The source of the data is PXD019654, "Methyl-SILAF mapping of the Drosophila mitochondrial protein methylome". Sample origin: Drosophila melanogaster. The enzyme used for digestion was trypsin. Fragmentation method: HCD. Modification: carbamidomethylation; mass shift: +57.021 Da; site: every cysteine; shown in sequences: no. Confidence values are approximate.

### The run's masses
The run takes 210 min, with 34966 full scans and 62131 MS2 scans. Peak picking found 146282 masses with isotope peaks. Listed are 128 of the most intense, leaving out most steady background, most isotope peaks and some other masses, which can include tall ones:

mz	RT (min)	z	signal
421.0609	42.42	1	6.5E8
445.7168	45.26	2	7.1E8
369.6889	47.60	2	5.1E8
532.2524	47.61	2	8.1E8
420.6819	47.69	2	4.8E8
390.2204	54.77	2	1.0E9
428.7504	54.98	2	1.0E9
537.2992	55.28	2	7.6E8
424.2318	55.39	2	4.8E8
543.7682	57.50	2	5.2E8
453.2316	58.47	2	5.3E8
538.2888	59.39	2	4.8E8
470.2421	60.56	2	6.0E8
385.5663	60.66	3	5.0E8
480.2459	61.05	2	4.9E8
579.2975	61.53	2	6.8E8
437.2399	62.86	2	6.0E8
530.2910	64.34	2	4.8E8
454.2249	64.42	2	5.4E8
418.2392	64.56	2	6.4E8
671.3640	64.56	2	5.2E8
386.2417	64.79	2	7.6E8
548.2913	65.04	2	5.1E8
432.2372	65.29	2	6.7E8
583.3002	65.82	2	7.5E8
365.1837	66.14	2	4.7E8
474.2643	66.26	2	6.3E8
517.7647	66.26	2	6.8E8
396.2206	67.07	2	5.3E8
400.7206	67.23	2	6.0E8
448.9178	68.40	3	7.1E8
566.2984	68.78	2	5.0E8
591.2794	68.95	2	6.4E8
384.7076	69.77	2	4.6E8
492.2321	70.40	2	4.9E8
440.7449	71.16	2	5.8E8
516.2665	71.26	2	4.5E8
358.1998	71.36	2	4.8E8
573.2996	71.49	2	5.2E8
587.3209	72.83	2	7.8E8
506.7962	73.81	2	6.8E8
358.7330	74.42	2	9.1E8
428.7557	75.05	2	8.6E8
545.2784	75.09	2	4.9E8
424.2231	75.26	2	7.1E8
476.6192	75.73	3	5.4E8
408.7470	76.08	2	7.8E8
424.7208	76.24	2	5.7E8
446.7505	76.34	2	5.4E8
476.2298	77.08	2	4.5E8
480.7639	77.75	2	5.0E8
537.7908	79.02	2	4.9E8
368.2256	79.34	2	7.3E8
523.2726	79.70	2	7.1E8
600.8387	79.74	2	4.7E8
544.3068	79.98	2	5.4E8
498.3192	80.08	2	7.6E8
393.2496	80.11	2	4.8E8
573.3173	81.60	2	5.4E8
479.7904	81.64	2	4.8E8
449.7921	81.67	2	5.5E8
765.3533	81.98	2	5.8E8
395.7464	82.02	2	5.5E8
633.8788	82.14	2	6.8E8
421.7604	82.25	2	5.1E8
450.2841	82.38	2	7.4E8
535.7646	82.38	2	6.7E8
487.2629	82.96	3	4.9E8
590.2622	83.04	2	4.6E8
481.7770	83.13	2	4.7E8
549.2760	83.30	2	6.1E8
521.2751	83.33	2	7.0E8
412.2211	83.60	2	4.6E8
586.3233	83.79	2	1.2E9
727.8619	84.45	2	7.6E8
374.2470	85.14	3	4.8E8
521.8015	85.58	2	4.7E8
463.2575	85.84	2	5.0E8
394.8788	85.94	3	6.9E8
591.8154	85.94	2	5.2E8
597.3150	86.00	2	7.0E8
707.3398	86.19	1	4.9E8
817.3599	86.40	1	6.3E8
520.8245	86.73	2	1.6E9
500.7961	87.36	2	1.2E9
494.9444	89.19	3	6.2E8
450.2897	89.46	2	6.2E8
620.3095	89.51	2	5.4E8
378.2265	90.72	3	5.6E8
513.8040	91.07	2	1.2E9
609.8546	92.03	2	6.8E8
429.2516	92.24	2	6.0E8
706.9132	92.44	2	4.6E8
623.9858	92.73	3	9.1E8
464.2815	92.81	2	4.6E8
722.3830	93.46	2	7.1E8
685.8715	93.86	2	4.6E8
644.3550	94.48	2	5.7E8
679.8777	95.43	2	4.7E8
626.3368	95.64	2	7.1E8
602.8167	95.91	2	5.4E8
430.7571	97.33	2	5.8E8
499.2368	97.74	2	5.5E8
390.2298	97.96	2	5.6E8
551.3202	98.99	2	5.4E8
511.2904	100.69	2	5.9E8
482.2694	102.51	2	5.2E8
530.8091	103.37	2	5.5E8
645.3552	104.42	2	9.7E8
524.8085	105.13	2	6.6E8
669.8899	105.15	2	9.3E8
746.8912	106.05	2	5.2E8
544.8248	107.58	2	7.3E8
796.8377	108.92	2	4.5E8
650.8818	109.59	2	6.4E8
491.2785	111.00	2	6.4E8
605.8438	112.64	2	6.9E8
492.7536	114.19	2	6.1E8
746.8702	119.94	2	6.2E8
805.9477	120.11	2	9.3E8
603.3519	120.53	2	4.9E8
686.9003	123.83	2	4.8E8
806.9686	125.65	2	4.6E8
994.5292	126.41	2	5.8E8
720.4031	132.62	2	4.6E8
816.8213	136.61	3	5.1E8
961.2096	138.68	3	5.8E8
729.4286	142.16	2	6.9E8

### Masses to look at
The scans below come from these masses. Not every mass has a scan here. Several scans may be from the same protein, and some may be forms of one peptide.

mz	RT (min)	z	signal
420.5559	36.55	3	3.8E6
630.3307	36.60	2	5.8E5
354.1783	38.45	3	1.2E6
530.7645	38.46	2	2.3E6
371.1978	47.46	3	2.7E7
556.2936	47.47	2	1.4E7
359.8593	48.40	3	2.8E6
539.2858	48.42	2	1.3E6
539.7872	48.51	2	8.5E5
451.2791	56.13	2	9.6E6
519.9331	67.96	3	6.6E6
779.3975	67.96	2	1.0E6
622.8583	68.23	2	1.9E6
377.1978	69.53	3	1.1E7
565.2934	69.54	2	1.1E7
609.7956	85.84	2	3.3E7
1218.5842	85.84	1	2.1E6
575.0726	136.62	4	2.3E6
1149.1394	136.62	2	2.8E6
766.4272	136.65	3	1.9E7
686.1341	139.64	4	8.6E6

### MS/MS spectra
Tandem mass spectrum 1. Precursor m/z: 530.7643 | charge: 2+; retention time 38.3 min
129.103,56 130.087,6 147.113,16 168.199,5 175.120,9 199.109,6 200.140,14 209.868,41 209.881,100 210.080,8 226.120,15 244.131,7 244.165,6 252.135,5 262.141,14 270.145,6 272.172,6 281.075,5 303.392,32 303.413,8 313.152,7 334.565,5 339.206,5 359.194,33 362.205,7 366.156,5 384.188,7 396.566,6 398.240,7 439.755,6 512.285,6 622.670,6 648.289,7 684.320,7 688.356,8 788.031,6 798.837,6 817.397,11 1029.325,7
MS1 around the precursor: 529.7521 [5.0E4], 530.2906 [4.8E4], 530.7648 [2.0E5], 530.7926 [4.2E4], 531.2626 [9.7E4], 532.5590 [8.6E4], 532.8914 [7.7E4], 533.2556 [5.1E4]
Suggested sequence: DKEETVPDK
Match probability: 99%
Competing matches: -
Protein: Mitochondrial proton/calcium exchanger protein (Letm1, P91927)
Fragment ions:
147.113: y1
262.141: y2
359.194: y3
688.356: y6
817.397: y7
244.131: b2
129.103: y1-H2O
130.087: y1-NH3
226.120: b2-H2O
684.320: b6-H2O

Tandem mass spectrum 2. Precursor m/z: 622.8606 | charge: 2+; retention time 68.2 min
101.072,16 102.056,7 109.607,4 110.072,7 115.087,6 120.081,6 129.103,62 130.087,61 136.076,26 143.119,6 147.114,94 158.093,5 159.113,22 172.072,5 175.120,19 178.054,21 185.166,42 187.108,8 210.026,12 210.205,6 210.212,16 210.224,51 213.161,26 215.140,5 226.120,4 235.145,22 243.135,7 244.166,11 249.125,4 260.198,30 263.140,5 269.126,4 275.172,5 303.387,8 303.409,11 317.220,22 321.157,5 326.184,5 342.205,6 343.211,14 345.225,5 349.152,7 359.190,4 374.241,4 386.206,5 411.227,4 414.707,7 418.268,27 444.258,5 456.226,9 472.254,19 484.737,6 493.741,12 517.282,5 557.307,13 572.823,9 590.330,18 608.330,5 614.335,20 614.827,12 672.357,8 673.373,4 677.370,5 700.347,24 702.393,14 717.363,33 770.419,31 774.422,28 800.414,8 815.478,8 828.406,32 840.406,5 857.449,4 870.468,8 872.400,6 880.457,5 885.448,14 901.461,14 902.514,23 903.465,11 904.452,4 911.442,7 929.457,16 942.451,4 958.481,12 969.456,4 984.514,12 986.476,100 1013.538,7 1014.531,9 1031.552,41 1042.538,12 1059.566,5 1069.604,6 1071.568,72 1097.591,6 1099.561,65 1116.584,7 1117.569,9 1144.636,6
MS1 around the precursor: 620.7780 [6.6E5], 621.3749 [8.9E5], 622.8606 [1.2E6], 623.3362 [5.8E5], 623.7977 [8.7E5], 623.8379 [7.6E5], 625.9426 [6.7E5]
Suggested sequence: VLESIGRDNIK with an M+1 precursor
Match probability: 99%
Competing matches: -
Protein: Mitochondrial proton/calcium exchanger protein (Letm1, P91927)
Fragment ions:
147.114: y1
260.198: y2
374.241: y3
702.393: y6
815.478: y7
902.514: y8
1031.552: y9
1144.636: y10
572.823: y10++
213.161: b2
342.205: b3
870.468: b8
984.514: b9
1097.591: b10
129.103: y1-H2O
130.087: y1-NH3
1013.538: y9-H2O
1014.531: y9-NH3
411.227: b4-H2O
185.166: a2
1069.604: a10
102.056: imm E

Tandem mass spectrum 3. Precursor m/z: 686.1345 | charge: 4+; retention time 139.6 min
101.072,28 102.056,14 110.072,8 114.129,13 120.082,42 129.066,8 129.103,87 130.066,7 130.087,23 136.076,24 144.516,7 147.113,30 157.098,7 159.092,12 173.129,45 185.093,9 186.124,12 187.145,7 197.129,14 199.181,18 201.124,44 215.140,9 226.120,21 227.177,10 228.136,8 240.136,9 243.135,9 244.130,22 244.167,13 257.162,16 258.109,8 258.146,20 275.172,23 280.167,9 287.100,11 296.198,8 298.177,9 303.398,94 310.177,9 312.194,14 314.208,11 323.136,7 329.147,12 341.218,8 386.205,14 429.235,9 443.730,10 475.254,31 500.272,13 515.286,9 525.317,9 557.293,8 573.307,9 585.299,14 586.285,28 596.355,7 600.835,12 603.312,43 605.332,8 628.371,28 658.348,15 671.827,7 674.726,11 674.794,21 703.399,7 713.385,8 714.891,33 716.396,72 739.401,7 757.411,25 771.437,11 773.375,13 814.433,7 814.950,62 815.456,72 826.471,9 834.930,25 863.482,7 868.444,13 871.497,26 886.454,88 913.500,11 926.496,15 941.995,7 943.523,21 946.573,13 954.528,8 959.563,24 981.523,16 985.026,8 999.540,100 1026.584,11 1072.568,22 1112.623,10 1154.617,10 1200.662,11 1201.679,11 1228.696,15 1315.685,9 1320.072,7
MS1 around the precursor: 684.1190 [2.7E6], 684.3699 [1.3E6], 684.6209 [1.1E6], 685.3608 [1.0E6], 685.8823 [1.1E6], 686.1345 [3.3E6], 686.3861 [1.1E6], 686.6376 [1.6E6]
Suggested sequence: LSDKAIEELISLLDKEQVLQAEQK with an M+1 precursor
Match probability: 99%
Competing matches: -
Protein: Mitochondrial proton/calcium exchanger protein (Letm1, P91927)
Fragment ions:
147.113: y1
275.172: y2
475.254: y4
603.312: y5
716.396: y6
943.523: y8
1072.568: y9
1200.662: y10
600.835: y10++
1315.685: y11
658.348: y11++
714.891: y12++
771.437: y13++
814.950: y14++
871.497: y15++
201.124: b2
515.286: b5
258.146: b5++
628.371: b6
757.411: b7
886.454: b8
443.730: b8++
999.540: b9
500.272: b9++
1112.623: b10
129.103: y1-H2O
130.087: y1-NH3
257.162: y2-H2O
386.205: y3-H2O
585.299: y5-H2O
586.285: y5-NH3
926.496: y8-NH3
739.401: b7-H2O
868.444: b8-H2O
981.523: b9-H2O
826.471: b15-NH3++
954.528: b17-H2O++
173.129: a2
199.181: int(LI-CO)
215.140: int(IE-CO)
227.177: int(LI)
228.136: int(QV)
243.135: int(IE)
244.130: int(DK)
258.109: int(EQ)
296.198: int(LIS-H2O)
314.208: int(LIS)
329.147: int(QAE)
341.218: int(QVL)
429.235: int(SLLD)
101.072: imm Q
102.056: imm E
815.456: y14++ isotope

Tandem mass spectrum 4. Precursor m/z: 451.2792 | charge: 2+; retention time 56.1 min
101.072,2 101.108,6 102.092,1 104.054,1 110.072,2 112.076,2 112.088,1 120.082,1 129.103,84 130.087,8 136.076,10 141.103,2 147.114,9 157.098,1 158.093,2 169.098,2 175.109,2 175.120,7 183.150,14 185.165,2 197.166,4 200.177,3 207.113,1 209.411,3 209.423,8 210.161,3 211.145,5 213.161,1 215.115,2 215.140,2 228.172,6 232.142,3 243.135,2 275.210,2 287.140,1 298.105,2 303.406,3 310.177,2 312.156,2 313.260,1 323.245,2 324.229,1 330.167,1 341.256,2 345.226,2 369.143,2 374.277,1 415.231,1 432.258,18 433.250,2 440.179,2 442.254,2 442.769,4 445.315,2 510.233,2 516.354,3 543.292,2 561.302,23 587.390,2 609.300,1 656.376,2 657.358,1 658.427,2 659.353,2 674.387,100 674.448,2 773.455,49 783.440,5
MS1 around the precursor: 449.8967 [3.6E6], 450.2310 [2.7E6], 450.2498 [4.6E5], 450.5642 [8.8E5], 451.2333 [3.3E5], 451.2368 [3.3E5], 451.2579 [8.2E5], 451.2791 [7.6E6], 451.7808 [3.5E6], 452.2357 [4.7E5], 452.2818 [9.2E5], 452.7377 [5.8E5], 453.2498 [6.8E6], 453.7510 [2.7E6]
Suggested sequence: KVLESIGR
Match probability: 99%
Competing matches: -
Protein: Mitochondrial proton/calcium exchanger protein (Letm1, P91927)
Fragment ions:
175.120: y1
232.142: y2
345.226: y3
432.258: y4
561.302: y5
674.387: y6
773.455: y7
228.172: b2
341.256: b3
158.093: y1-NH3
215.115: y2-NH3
415.231: y4-NH3
543.292: y5-H2O
656.376: y6-H2O
657.358: y6-NH3
210.161: b2-H2O
211.145: b2-NH3
323.245: b3-H2O
324.229: b3-NH3
101.108: a1
200.177: a2
313.260: a3
442.769: parent-NH3++
185.165: int(VL-CO)
213.161: int(VL)
215.140: int(LE-CO)
243.135: int(LE)
312.156: int(LES-H2O)
330.167: int(LES)
112.088: imm R-NH3

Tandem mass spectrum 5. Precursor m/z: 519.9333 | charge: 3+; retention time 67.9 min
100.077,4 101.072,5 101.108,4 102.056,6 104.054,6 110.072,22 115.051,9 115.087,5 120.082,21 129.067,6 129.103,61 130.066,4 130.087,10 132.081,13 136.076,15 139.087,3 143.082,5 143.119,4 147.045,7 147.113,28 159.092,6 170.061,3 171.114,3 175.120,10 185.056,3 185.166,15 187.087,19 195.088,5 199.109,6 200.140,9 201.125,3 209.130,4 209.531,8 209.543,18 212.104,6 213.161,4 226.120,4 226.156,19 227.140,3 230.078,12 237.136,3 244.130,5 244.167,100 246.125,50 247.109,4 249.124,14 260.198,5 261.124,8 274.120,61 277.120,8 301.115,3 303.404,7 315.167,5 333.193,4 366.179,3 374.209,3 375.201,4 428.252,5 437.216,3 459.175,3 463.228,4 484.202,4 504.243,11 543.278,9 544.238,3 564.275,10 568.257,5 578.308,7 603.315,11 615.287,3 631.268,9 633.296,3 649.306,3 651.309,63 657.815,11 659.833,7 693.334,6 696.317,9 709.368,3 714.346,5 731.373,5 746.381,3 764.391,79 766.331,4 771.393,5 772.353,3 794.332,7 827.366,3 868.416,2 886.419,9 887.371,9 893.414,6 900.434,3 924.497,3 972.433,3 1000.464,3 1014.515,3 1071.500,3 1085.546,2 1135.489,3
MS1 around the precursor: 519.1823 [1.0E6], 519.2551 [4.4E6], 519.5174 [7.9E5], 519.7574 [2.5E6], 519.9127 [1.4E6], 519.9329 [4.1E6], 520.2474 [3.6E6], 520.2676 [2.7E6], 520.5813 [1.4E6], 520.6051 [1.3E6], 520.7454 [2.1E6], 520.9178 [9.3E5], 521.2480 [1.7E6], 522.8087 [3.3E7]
Suggested sequence: DNAKDLDDLAKDPK
Match probability: 99%
Competing matches: -
Protein: Mitochondrial proton/calcium exchanger protein (Letm1, P91927)
Fragment ions:
147.113: y1
244.167: y2
230.078: b2
301.115: b3
544.238: b5
772.353: b7
887.371: b8
1000.464: b9
1071.500: b10
657.815: b12++
129.103: y1-H2O
130.087: y1-NH3
226.156: y2-H2O
227.140: y2-NH3
649.306: b12-NH3++
101.108: imm K
Probably co-isolated: VHEAMQMQVEAER [z=3] - y1 175.120, b2 237.136, b3 366.179, y3 375.201, b4 437.216, y4 504.243, b5 568.257, y5 603.315, b6 696.317, y6 731.373

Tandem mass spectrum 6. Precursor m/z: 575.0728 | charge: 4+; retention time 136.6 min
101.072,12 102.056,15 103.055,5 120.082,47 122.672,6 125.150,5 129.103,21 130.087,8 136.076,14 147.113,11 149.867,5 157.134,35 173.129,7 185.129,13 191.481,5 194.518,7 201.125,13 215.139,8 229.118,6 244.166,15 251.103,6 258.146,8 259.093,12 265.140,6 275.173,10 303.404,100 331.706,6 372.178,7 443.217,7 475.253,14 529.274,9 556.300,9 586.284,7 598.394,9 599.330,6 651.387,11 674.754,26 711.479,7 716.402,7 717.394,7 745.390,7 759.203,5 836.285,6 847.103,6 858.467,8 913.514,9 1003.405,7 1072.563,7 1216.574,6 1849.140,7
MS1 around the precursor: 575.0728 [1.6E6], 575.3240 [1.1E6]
Suggested sequence: AIEELISLLDKEQVLQAEQK
Match probability: 90%
Competing matches: -
Protein: Mitochondrial proton/calcium exchanger protein (Letm1, P91927)
Fragment ions:
147.113: y1
275.173: y2
475.253: y4
716.402: y6
1072.563: y9
185.129: b2
443.217: b4
556.300: b5
129.103: y1-H2O
130.087: y1-NH3
258.146: y2-NH3
586.284: y5-NH3
157.134: a2
372.178: int(IEE)
101.072: imm Q
102.056: imm E

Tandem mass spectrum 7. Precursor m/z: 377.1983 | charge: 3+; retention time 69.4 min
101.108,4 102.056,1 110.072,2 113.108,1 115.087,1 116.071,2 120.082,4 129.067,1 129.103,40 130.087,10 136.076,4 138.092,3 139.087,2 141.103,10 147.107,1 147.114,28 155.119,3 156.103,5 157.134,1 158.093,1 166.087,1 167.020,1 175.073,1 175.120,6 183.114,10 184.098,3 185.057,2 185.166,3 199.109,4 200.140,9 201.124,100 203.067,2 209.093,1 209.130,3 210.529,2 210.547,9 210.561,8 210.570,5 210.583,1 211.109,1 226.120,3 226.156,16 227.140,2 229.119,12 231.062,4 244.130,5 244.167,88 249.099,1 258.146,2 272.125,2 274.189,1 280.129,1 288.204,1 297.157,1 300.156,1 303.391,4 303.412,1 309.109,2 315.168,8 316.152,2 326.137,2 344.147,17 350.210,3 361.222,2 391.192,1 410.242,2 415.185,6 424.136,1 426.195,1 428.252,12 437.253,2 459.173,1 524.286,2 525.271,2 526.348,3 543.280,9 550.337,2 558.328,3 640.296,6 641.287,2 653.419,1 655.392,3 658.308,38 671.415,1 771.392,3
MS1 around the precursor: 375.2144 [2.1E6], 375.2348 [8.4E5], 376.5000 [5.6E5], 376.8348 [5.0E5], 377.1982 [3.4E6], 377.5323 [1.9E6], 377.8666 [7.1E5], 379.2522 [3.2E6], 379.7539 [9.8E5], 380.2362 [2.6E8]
Compared with scan 5, this peptide measures about 428.21 Da lighter. Shared peaks include that scan's y1 and y2. Moved by the same mass: that scan's b7 to 344.147 (b3 here), b8 to 459.173 (b4 here).
Suggested sequence: DLDDLAKDPK
Match probability: 99%
Competing matches: -
Protein: Mitochondrial proton/calcium exchanger protein (Letm1, P91927)
Fragment ions:
147.114: y1
244.167: y2
558.328: y5
671.415: y6
229.119: b2
344.147: b3
459.173: b4
771.392: b7
129.103: y1-H2O
130.087: y1-NH3
226.156: y2-H2O
227.140: y2-NH3
211.109: b2-H2O
326.137: b3-H2O
201.124: a2
316.152: a3
200.140: int(AK)
203.067: int(DD-CO)
231.062: int(DD)
244.130: int(KD)
300.156: int(DLA)
315.168: int(AKD)
415.185: int(DDLA)
428.252: int(DLAK)
101.108: imm K

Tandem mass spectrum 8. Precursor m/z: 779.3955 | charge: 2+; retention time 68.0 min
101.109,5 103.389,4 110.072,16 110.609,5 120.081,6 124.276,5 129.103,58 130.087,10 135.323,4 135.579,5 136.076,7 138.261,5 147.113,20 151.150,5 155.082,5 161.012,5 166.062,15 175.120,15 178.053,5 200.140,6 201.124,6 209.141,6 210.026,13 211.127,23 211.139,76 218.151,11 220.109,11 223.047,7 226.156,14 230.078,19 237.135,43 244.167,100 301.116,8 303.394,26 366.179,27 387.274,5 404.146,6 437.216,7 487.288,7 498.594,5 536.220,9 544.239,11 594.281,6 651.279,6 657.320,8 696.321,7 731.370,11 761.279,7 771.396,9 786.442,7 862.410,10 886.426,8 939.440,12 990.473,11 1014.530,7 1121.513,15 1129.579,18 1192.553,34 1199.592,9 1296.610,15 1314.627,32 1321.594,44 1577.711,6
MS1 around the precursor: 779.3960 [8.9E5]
The same neutral mass as scan 5, in a different charge state and at about the same time. Recurring here: scan 5's b2, b3, b5, y1 and y2.
Suggested sequence: DNAKDLDDLAKDPK
Match probability: 99%
Competing matches: -
Protein: Mitochondrial proton/calcium exchanger protein (Letm1, P91927)
Fragment ions:
147.113: y1
244.167: y2
487.288: y4
786.442: y7
1129.579: y10
230.078: b2
301.116: b3
544.239: b5
657.320: b6
1199.592: b11
1314.627: b12
129.103: y1-H2O
130.087: y1-NH3
226.156: y2-H2O
1296.610: b12-H2O
101.109: imm K
Probably co-isolated: VHEAMQMQVEAER [z=2] - y1 175.120, b2 237.135, b3 366.179, b4 437.216, b6 696.321, y6 731.370, y7 862.410, y8 990.473, y9 1121.513, y10 1192.553, y11 1321.594

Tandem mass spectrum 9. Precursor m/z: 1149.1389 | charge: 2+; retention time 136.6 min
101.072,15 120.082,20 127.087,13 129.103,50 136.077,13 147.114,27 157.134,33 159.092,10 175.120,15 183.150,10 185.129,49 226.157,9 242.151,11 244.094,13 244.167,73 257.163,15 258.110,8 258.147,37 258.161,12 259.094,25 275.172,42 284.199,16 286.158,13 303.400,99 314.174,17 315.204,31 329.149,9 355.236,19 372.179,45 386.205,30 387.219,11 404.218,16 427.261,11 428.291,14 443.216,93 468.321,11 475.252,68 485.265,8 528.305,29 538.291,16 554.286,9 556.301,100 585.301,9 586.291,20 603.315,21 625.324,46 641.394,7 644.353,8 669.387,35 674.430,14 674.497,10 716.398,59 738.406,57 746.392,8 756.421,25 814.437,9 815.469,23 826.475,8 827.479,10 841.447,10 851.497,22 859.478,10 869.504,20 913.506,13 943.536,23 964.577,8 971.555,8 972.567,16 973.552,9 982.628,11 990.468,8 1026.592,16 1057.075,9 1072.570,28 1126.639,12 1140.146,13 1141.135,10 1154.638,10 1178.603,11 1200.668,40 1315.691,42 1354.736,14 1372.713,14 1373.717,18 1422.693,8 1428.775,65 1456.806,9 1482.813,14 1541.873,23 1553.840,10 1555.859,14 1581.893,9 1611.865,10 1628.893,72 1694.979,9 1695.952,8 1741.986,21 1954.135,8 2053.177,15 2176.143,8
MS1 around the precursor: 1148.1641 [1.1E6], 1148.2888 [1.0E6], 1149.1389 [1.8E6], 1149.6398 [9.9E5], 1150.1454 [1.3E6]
Same neutral mass as scan 6, in a different charge state and at about the same time. The peaks in common include scan 6's b2, b4, b5, y1, y2, y4, y6 and y9.
Suggested sequence: AIEELISLLDKEQVLQAEQK
Match probability: 99%
Competing matches: -
Protein: Mitochondrial proton/calcium exchanger protein (Letm1, P91927)
Fragment ions:
147.114: y1
275.172: y2
404.218: y3
475.252: y4
603.315: y5
716.398: y6
815.469: y7
943.536: y8
1072.570: y9
1200.668: y10
1315.691: y11
1428.775: y12
1541.873: y13
1628.893: y14
1741.986: y15
1057.075: y18++
185.129: b2
314.174: b3
443.216: b4
556.301: b5
669.387: b6
756.421: b7
869.504: b8
1354.736: b12
1482.813: b13
1581.893: b14
1694.979: b15
129.103: y1-H2O
257.163: y2-H2O
258.147: y2-NH3
386.205: y3-H2O
585.301: y5-H2O
586.291: y5-NH3
1611.865: y14-NH3
538.291: b5-H2O
738.406: b7-H2O
851.497: b8-H2O
964.577: b9-H2O
157.134: a2
528.305: a5
641.394: a6
1140.146: parent-H2O++
242.151: int(LQ)
258.110: int(EQ)
259.094: int(EE)
329.149: int(QAE)
372.179: int(IEE)
485.265: int(IEEL)
101.072: imm Q

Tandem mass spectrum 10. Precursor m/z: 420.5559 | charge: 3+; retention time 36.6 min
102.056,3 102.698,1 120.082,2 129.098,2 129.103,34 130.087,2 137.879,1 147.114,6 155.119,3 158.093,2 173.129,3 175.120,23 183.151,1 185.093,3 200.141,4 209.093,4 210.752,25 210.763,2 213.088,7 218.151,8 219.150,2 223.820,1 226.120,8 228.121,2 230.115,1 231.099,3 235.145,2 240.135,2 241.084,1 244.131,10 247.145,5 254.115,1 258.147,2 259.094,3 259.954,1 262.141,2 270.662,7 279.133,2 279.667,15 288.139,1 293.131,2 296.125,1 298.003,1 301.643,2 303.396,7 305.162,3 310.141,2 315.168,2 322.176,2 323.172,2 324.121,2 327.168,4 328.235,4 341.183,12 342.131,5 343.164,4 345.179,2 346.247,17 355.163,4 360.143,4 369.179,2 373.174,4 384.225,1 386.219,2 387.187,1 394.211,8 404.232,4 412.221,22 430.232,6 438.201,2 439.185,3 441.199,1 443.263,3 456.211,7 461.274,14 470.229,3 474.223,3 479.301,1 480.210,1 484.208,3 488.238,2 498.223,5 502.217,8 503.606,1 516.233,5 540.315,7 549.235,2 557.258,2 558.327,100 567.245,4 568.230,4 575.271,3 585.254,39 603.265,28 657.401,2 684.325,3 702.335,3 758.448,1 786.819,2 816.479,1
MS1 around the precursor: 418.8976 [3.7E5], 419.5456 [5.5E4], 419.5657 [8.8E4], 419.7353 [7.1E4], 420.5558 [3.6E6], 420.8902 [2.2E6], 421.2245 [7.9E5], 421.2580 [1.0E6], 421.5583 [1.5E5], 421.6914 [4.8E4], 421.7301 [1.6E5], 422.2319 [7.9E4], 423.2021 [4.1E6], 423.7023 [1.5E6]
Relative to scan 1, the neutral mass is about 199.13 Da heavier. The peaks in common include scan 1's b2 and y1. Shifted by that mass: scan 1's y2 to 461.274 (y4 here), y3 to 558.327 (y5 here).
Suggested sequence: DKEETVPDKAK
Match probability: 99%
Competing matches: -
Protein: Mitochondrial proton/calcium exchanger protein (Letm1, P91927)
Fragment ions:
147.114: y1
218.151: y2
346.247: y3
461.274: y4
558.327: y5
279.667: y5++
657.401: y6
758.448: y7
244.131: b2
373.174: b3
502.217: b4
603.265: b5
702.335: b6
129.103: y1-H2O
130.087: y1-NH3
200.141: y2-H2O
328.235: y3-H2O
443.263: y4-H2O
540.315: y5-H2O
270.662: y5-H2O++
226.120: b2-H2O
355.163: b3-H2O
484.208: b4-H2O
585.254: b5-H2O
293.131: b5-H2O++
684.325: b6-H2O
345.179: a3
474.223: a4
575.271: a5
185.093: int(PD-CO)
213.088: int(PD)
231.099: int(ET)
240.135: int(KE-H2O)
241.084: int(EE-H2O)
258.147: int(KE)
259.094: int(EE)
315.168: int(DKA)
341.183: int(PDK)
342.131: int(EET-H2O)
360.143: int(EET)
369.179: int(KEE-H2O)
387.187: int(KEE)
412.221: int(PDKA)
488.238: int(KEET)
102.056: imm E

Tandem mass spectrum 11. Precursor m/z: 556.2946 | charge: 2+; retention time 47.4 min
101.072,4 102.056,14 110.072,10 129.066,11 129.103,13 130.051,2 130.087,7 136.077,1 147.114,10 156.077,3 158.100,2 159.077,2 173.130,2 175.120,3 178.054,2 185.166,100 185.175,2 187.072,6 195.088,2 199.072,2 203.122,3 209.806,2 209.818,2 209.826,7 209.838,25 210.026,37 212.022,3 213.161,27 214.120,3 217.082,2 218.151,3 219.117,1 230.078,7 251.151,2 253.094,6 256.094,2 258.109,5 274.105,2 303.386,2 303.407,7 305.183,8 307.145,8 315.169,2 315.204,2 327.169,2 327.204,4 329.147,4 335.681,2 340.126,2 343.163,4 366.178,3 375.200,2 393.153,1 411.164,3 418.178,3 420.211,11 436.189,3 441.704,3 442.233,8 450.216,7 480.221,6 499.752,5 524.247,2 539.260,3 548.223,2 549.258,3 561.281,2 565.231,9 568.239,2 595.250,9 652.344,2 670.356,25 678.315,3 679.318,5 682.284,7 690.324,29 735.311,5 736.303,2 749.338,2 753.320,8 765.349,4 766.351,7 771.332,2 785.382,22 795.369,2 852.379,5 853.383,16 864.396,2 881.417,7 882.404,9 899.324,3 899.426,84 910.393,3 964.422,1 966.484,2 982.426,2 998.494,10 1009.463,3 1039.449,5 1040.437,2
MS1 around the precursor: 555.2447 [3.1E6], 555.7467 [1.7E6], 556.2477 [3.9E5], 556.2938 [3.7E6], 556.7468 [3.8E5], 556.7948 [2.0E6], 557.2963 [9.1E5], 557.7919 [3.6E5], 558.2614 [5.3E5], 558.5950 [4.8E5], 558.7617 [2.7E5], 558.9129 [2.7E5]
Suggested sequence: LVNDIHDSAK
Match probability: 99%
Competing matches: -
Protein: Mitochondrial proton/calcium exchanger protein (Letm1, P91927)
Fragment ions:
147.114: y1
218.151: y2
305.183: y3
420.211: y4
670.356: y6
335.681: y6++
785.382: y7
899.426: y8
450.216: y8++
998.494: y9
499.752: y9++
213.161: b2
327.204: b3
442.233: b4
129.103: y1-H2O
130.087: y1-NH3
539.260: y5-H2O
652.344: y6-H2O
327.169: y6-NH3++
881.417: y8-H2O
882.404: y8-NH3
441.704: y8-NH3++
185.166: a2
159.077: int(SA)
214.120: int(VN)
230.078: int(ND)
251.151: int(IH)
253.094: int(HD)
256.094: int(DSA-H2O)
274.105: int(DSA)
329.147: int(VND)
340.126: int(HDS)
343.163: int(NDI)
366.178: int(DIH)
411.164: int(HDSA)
480.221: int(NDIH)
110.072: imm H
Probably co-isolated: AGESSLEECK [z=2] - b2 129.066, b3 258.109, y2 307.145, y3 436.189, y4 565.231, y5 678.315, y6 765.349, y7 852.379

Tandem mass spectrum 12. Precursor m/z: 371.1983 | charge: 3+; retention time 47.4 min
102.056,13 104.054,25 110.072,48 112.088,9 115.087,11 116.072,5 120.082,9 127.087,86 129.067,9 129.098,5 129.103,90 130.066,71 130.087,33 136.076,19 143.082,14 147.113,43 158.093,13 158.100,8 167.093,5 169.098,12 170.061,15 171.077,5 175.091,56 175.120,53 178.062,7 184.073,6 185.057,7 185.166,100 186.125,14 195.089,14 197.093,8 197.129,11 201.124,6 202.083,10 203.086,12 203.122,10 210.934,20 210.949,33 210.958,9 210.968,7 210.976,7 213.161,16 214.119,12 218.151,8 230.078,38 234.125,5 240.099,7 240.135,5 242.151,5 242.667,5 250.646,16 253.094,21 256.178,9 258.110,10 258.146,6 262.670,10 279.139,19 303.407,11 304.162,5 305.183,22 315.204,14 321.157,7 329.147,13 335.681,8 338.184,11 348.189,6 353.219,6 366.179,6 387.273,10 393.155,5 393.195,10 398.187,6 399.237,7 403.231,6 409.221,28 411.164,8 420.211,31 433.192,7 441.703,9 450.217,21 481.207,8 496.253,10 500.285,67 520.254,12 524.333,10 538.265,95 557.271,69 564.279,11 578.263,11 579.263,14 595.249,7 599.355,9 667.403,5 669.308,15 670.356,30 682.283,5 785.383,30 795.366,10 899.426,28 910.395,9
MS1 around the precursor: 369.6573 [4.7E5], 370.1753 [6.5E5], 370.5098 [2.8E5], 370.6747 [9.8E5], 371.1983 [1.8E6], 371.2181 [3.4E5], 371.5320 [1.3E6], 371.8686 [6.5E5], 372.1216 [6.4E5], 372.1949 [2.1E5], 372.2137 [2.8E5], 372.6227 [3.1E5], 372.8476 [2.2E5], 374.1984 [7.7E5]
Same neutral mass as scan 11, at another charge and at about the same time. The peaks in common include that scan's y2, y3, y4, y6, y6++, y7, y8 and y8++.
Suggested sequence: LVNDIHDSAK
Match probability: 99%
Competing matches: -
Protein: Mitochondrial proton/calcium exchanger protein (Letm1, P91927)
Fragment ions:
147.113: y1
218.151: y2
305.183: y3
420.211: y4
557.271: y5
279.139: y5++
670.356: y6
335.681: y6++
785.383: y7
393.195: y7++
899.426: y8
450.217: y8++
213.161: b2
129.103: y1-H2O
130.087: y1-NH3
201.124: y2-NH3
441.703: y8-NH3++
185.166: a2
329.147: int(VND)
366.179: int(DIH)
411.164: int(HDSA)
481.207: int(DIHD)
110.072: imm H

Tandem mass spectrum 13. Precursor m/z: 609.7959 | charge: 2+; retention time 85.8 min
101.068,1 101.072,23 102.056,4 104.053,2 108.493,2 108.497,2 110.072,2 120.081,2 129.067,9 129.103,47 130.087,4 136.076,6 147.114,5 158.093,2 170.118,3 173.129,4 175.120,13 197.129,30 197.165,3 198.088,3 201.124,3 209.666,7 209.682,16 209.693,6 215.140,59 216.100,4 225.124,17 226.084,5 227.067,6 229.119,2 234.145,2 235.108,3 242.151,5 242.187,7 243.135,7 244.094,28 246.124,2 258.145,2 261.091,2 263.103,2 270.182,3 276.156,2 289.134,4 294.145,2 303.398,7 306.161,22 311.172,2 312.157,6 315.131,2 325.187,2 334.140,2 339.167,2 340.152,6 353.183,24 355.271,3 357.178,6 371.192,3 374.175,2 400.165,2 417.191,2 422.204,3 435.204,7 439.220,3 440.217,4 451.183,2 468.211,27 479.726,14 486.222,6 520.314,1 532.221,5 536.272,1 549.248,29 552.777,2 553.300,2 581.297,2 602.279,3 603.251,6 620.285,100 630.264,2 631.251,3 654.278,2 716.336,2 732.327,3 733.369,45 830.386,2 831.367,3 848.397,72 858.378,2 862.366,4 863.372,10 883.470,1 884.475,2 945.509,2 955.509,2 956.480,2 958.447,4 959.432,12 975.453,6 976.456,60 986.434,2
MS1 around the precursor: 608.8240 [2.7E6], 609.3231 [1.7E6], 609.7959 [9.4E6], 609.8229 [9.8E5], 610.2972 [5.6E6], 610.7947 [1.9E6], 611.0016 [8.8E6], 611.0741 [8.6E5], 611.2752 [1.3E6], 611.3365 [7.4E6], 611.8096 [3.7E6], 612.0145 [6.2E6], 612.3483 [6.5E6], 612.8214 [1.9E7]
Suggested sequence: EIQDIANEMR
Match probability: 99%
Competing matches: -
Protein: Mitochondrial proton/calcium exchanger protein (Letm1, P91927)
Fragment ions:
175.120: y1
306.161: y2
435.204: y3
549.248: y4
620.285: y5
733.369: y6
848.397: y7
976.456: y8
243.135: b2
371.192: b3
486.222: b4
158.093: y1-NH3
289.134: y2-NH3
417.191: y3-H2O
532.221: y4-NH3
602.279: y5-H2O
716.336: y6-NH3
830.386: y7-H2O
831.367: y7-NH3
958.447: y8-H2O
959.432: y8-NH3
479.726: y8-H2O++
536.272: y9-H2O++
225.124: b2-H2O
353.183: b3-H2O
468.211: b4-H2O
581.297: b5-H2O
102.056: a1
215.140: a2
201.124: int(DI-CO)
216.100: int(QD-CO)
229.119: int(DI)
242.151: int(IQ)
244.094: int(QD)
261.091: int(EM)
315.131: int(ANE)
357.178: int(IQD)
101.072: imm Q
104.053: imm M

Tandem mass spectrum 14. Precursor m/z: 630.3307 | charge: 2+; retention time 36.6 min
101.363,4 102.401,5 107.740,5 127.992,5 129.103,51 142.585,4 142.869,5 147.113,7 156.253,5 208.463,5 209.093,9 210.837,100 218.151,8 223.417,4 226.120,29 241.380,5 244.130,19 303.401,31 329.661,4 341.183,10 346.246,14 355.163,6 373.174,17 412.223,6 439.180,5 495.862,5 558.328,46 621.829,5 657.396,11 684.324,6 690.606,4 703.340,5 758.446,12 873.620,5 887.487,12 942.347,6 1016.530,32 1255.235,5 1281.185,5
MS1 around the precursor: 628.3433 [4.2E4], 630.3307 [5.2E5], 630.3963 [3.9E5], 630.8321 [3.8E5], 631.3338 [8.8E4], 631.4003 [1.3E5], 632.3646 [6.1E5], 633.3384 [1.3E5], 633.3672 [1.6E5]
Same neutral mass as scan 10, at another charge and at about the same time. Recurring here: scan 10's b2, b3, y1, y2, y3, y5, y6 and y7.
Suggested sequence: DKEETVPDKAK
Match probability: 99%
Competing matches: -
Protein: Mitochondrial proton/calcium exchanger protein (Letm1, P91927)
Fragment ions:
147.113: y1
218.151: y2
346.246: y3
558.328: y5
657.396: y6
758.446: y7
887.487: y8
1016.530: y9
244.130: b2
373.174: b3
129.103: y1-H2O
226.120: b2-H2O
355.163: b3-H2O
684.324: b6-H2O
341.183: int(PDK)
412.223: int(PDKA)

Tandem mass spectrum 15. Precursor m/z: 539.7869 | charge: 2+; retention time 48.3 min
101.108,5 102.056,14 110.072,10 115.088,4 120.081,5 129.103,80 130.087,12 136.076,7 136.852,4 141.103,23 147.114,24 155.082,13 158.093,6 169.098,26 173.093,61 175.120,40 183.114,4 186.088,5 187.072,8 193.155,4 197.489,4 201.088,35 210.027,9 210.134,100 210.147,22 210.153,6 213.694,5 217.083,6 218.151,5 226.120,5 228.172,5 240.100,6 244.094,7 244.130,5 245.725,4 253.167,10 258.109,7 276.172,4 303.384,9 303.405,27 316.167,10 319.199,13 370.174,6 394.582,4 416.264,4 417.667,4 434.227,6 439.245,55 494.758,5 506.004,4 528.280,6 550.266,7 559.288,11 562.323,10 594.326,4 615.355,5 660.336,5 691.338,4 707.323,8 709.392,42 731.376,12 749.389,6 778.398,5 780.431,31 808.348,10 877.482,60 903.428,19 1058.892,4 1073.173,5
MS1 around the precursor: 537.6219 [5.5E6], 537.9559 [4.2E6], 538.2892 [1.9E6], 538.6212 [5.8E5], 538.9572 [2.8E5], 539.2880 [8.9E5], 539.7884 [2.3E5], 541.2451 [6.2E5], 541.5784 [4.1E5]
Suggested sequence: AEPAFKDTAK with an M+1 precursor
Match probability: 99%
Competing matches: -
Protein: Mitochondrial proton/calcium exchanger protein (Letm1, P91927)
Fragment ions:
147.114: y1
218.151: y2
319.199: y3
434.227: y4
562.323: y5
709.392: y6
780.431: y7
877.482: y8
439.245: y8++
201.088: b2
129.103: y1-H2O
130.087: y1-NH3
494.758: y9-H2O++
173.093: a2
316.167: int(PAF)
559.288: int(PAFKD)
660.336: int(PAFKDT)
101.108: imm K
102.056: imm E
120.081: imm F

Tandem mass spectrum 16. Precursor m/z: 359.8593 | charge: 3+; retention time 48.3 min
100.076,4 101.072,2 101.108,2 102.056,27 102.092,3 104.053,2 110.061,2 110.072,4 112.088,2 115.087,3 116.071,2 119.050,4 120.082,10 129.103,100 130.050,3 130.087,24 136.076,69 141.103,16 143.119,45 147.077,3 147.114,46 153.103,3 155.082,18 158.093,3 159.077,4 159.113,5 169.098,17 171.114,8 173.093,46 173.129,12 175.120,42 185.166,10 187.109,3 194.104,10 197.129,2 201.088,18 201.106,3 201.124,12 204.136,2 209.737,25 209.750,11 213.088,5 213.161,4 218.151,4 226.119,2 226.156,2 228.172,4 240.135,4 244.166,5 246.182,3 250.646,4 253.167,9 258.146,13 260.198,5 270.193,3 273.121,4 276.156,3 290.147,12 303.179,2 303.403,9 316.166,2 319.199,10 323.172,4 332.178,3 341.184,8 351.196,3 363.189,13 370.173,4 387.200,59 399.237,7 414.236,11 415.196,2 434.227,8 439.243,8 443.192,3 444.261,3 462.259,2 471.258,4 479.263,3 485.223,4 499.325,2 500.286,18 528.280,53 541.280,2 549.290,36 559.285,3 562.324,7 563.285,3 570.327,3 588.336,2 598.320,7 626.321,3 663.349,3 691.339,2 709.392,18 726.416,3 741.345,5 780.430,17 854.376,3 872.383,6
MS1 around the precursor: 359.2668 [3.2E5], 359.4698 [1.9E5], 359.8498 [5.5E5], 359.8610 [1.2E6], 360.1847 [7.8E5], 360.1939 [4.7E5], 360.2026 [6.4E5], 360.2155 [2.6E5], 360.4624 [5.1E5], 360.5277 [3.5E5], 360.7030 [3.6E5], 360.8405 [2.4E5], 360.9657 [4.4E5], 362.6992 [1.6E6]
Suggested sequence: AEPAFKDTAK
Match probability: 99%
Competing matches: -
Protein: Mitochondrial proton/calcium exchanger protein (Letm1, P91927)
Fragment ions:
147.114: y1
218.151: y2
319.199: y3
434.227: y4
562.324: y5
709.392: y6
780.430: y7
439.243: y8++
201.088: b2
129.103: y1-H2O
130.087: y1-NH3
201.124: y2-NH3
173.093: a2
316.166: int(PAF)
444.261: int(PAFK)
101.108: imm K
102.056: imm E
120.082: imm F

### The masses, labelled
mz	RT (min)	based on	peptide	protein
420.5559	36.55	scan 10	DKEETVPDKAK	Letm1
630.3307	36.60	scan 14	DKEETVPDKAK	Letm1
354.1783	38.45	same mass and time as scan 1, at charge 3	DKEETVPDK	Letm1
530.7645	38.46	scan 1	DKEETVPDK	Letm1
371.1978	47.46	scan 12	LVNDIHDSAK	Letm1
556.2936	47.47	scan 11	LVNDIHDSAK	Letm1
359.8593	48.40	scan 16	AEPAFKDTAK	Letm1
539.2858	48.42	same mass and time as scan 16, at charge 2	AEPAFKDTAK	Letm1
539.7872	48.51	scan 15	AEPAFKDTAK with an M+1 precursor	Letm1
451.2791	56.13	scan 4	KVLESIGR	Letm1
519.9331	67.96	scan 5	DNAKDLDDLAKDPK	Letm1
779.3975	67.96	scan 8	DNAKDLDDLAKDPK	Letm1
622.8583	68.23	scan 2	VLESIGRDNIK with an M+1 precursor	Letm1
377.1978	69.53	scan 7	DLDDLAKDPK	Letm1
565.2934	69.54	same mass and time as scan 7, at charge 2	DLDDLAKDPK	Letm1
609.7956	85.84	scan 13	EIQDIANEMR	Letm1
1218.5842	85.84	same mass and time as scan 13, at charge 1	EIQDIANEMR	Letm1
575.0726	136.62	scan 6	AIEELISLLDKEQVLQAEQK	Letm1
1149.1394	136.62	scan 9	AIEELISLLDKEQVLQAEQK	Letm1
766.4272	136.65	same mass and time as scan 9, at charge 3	AIEELISLLDKEQVLQAEQK	Letm1
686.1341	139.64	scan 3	LSDKAIEELISLLDKEQVLQAEQK with an M+1 precursor	Letm1

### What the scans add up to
- Scans 1, 2, 3, 4, 5, 6, 7, 8, 9, 10, 11, 12, 13, 14, 15 and 16: 11 peptides of Mitochondrial proton/calcium exchanger protein (Letm1, P91927). These scans cover residues 797-832, 861-891, 895-904 and 908-921 of its 1013 residues.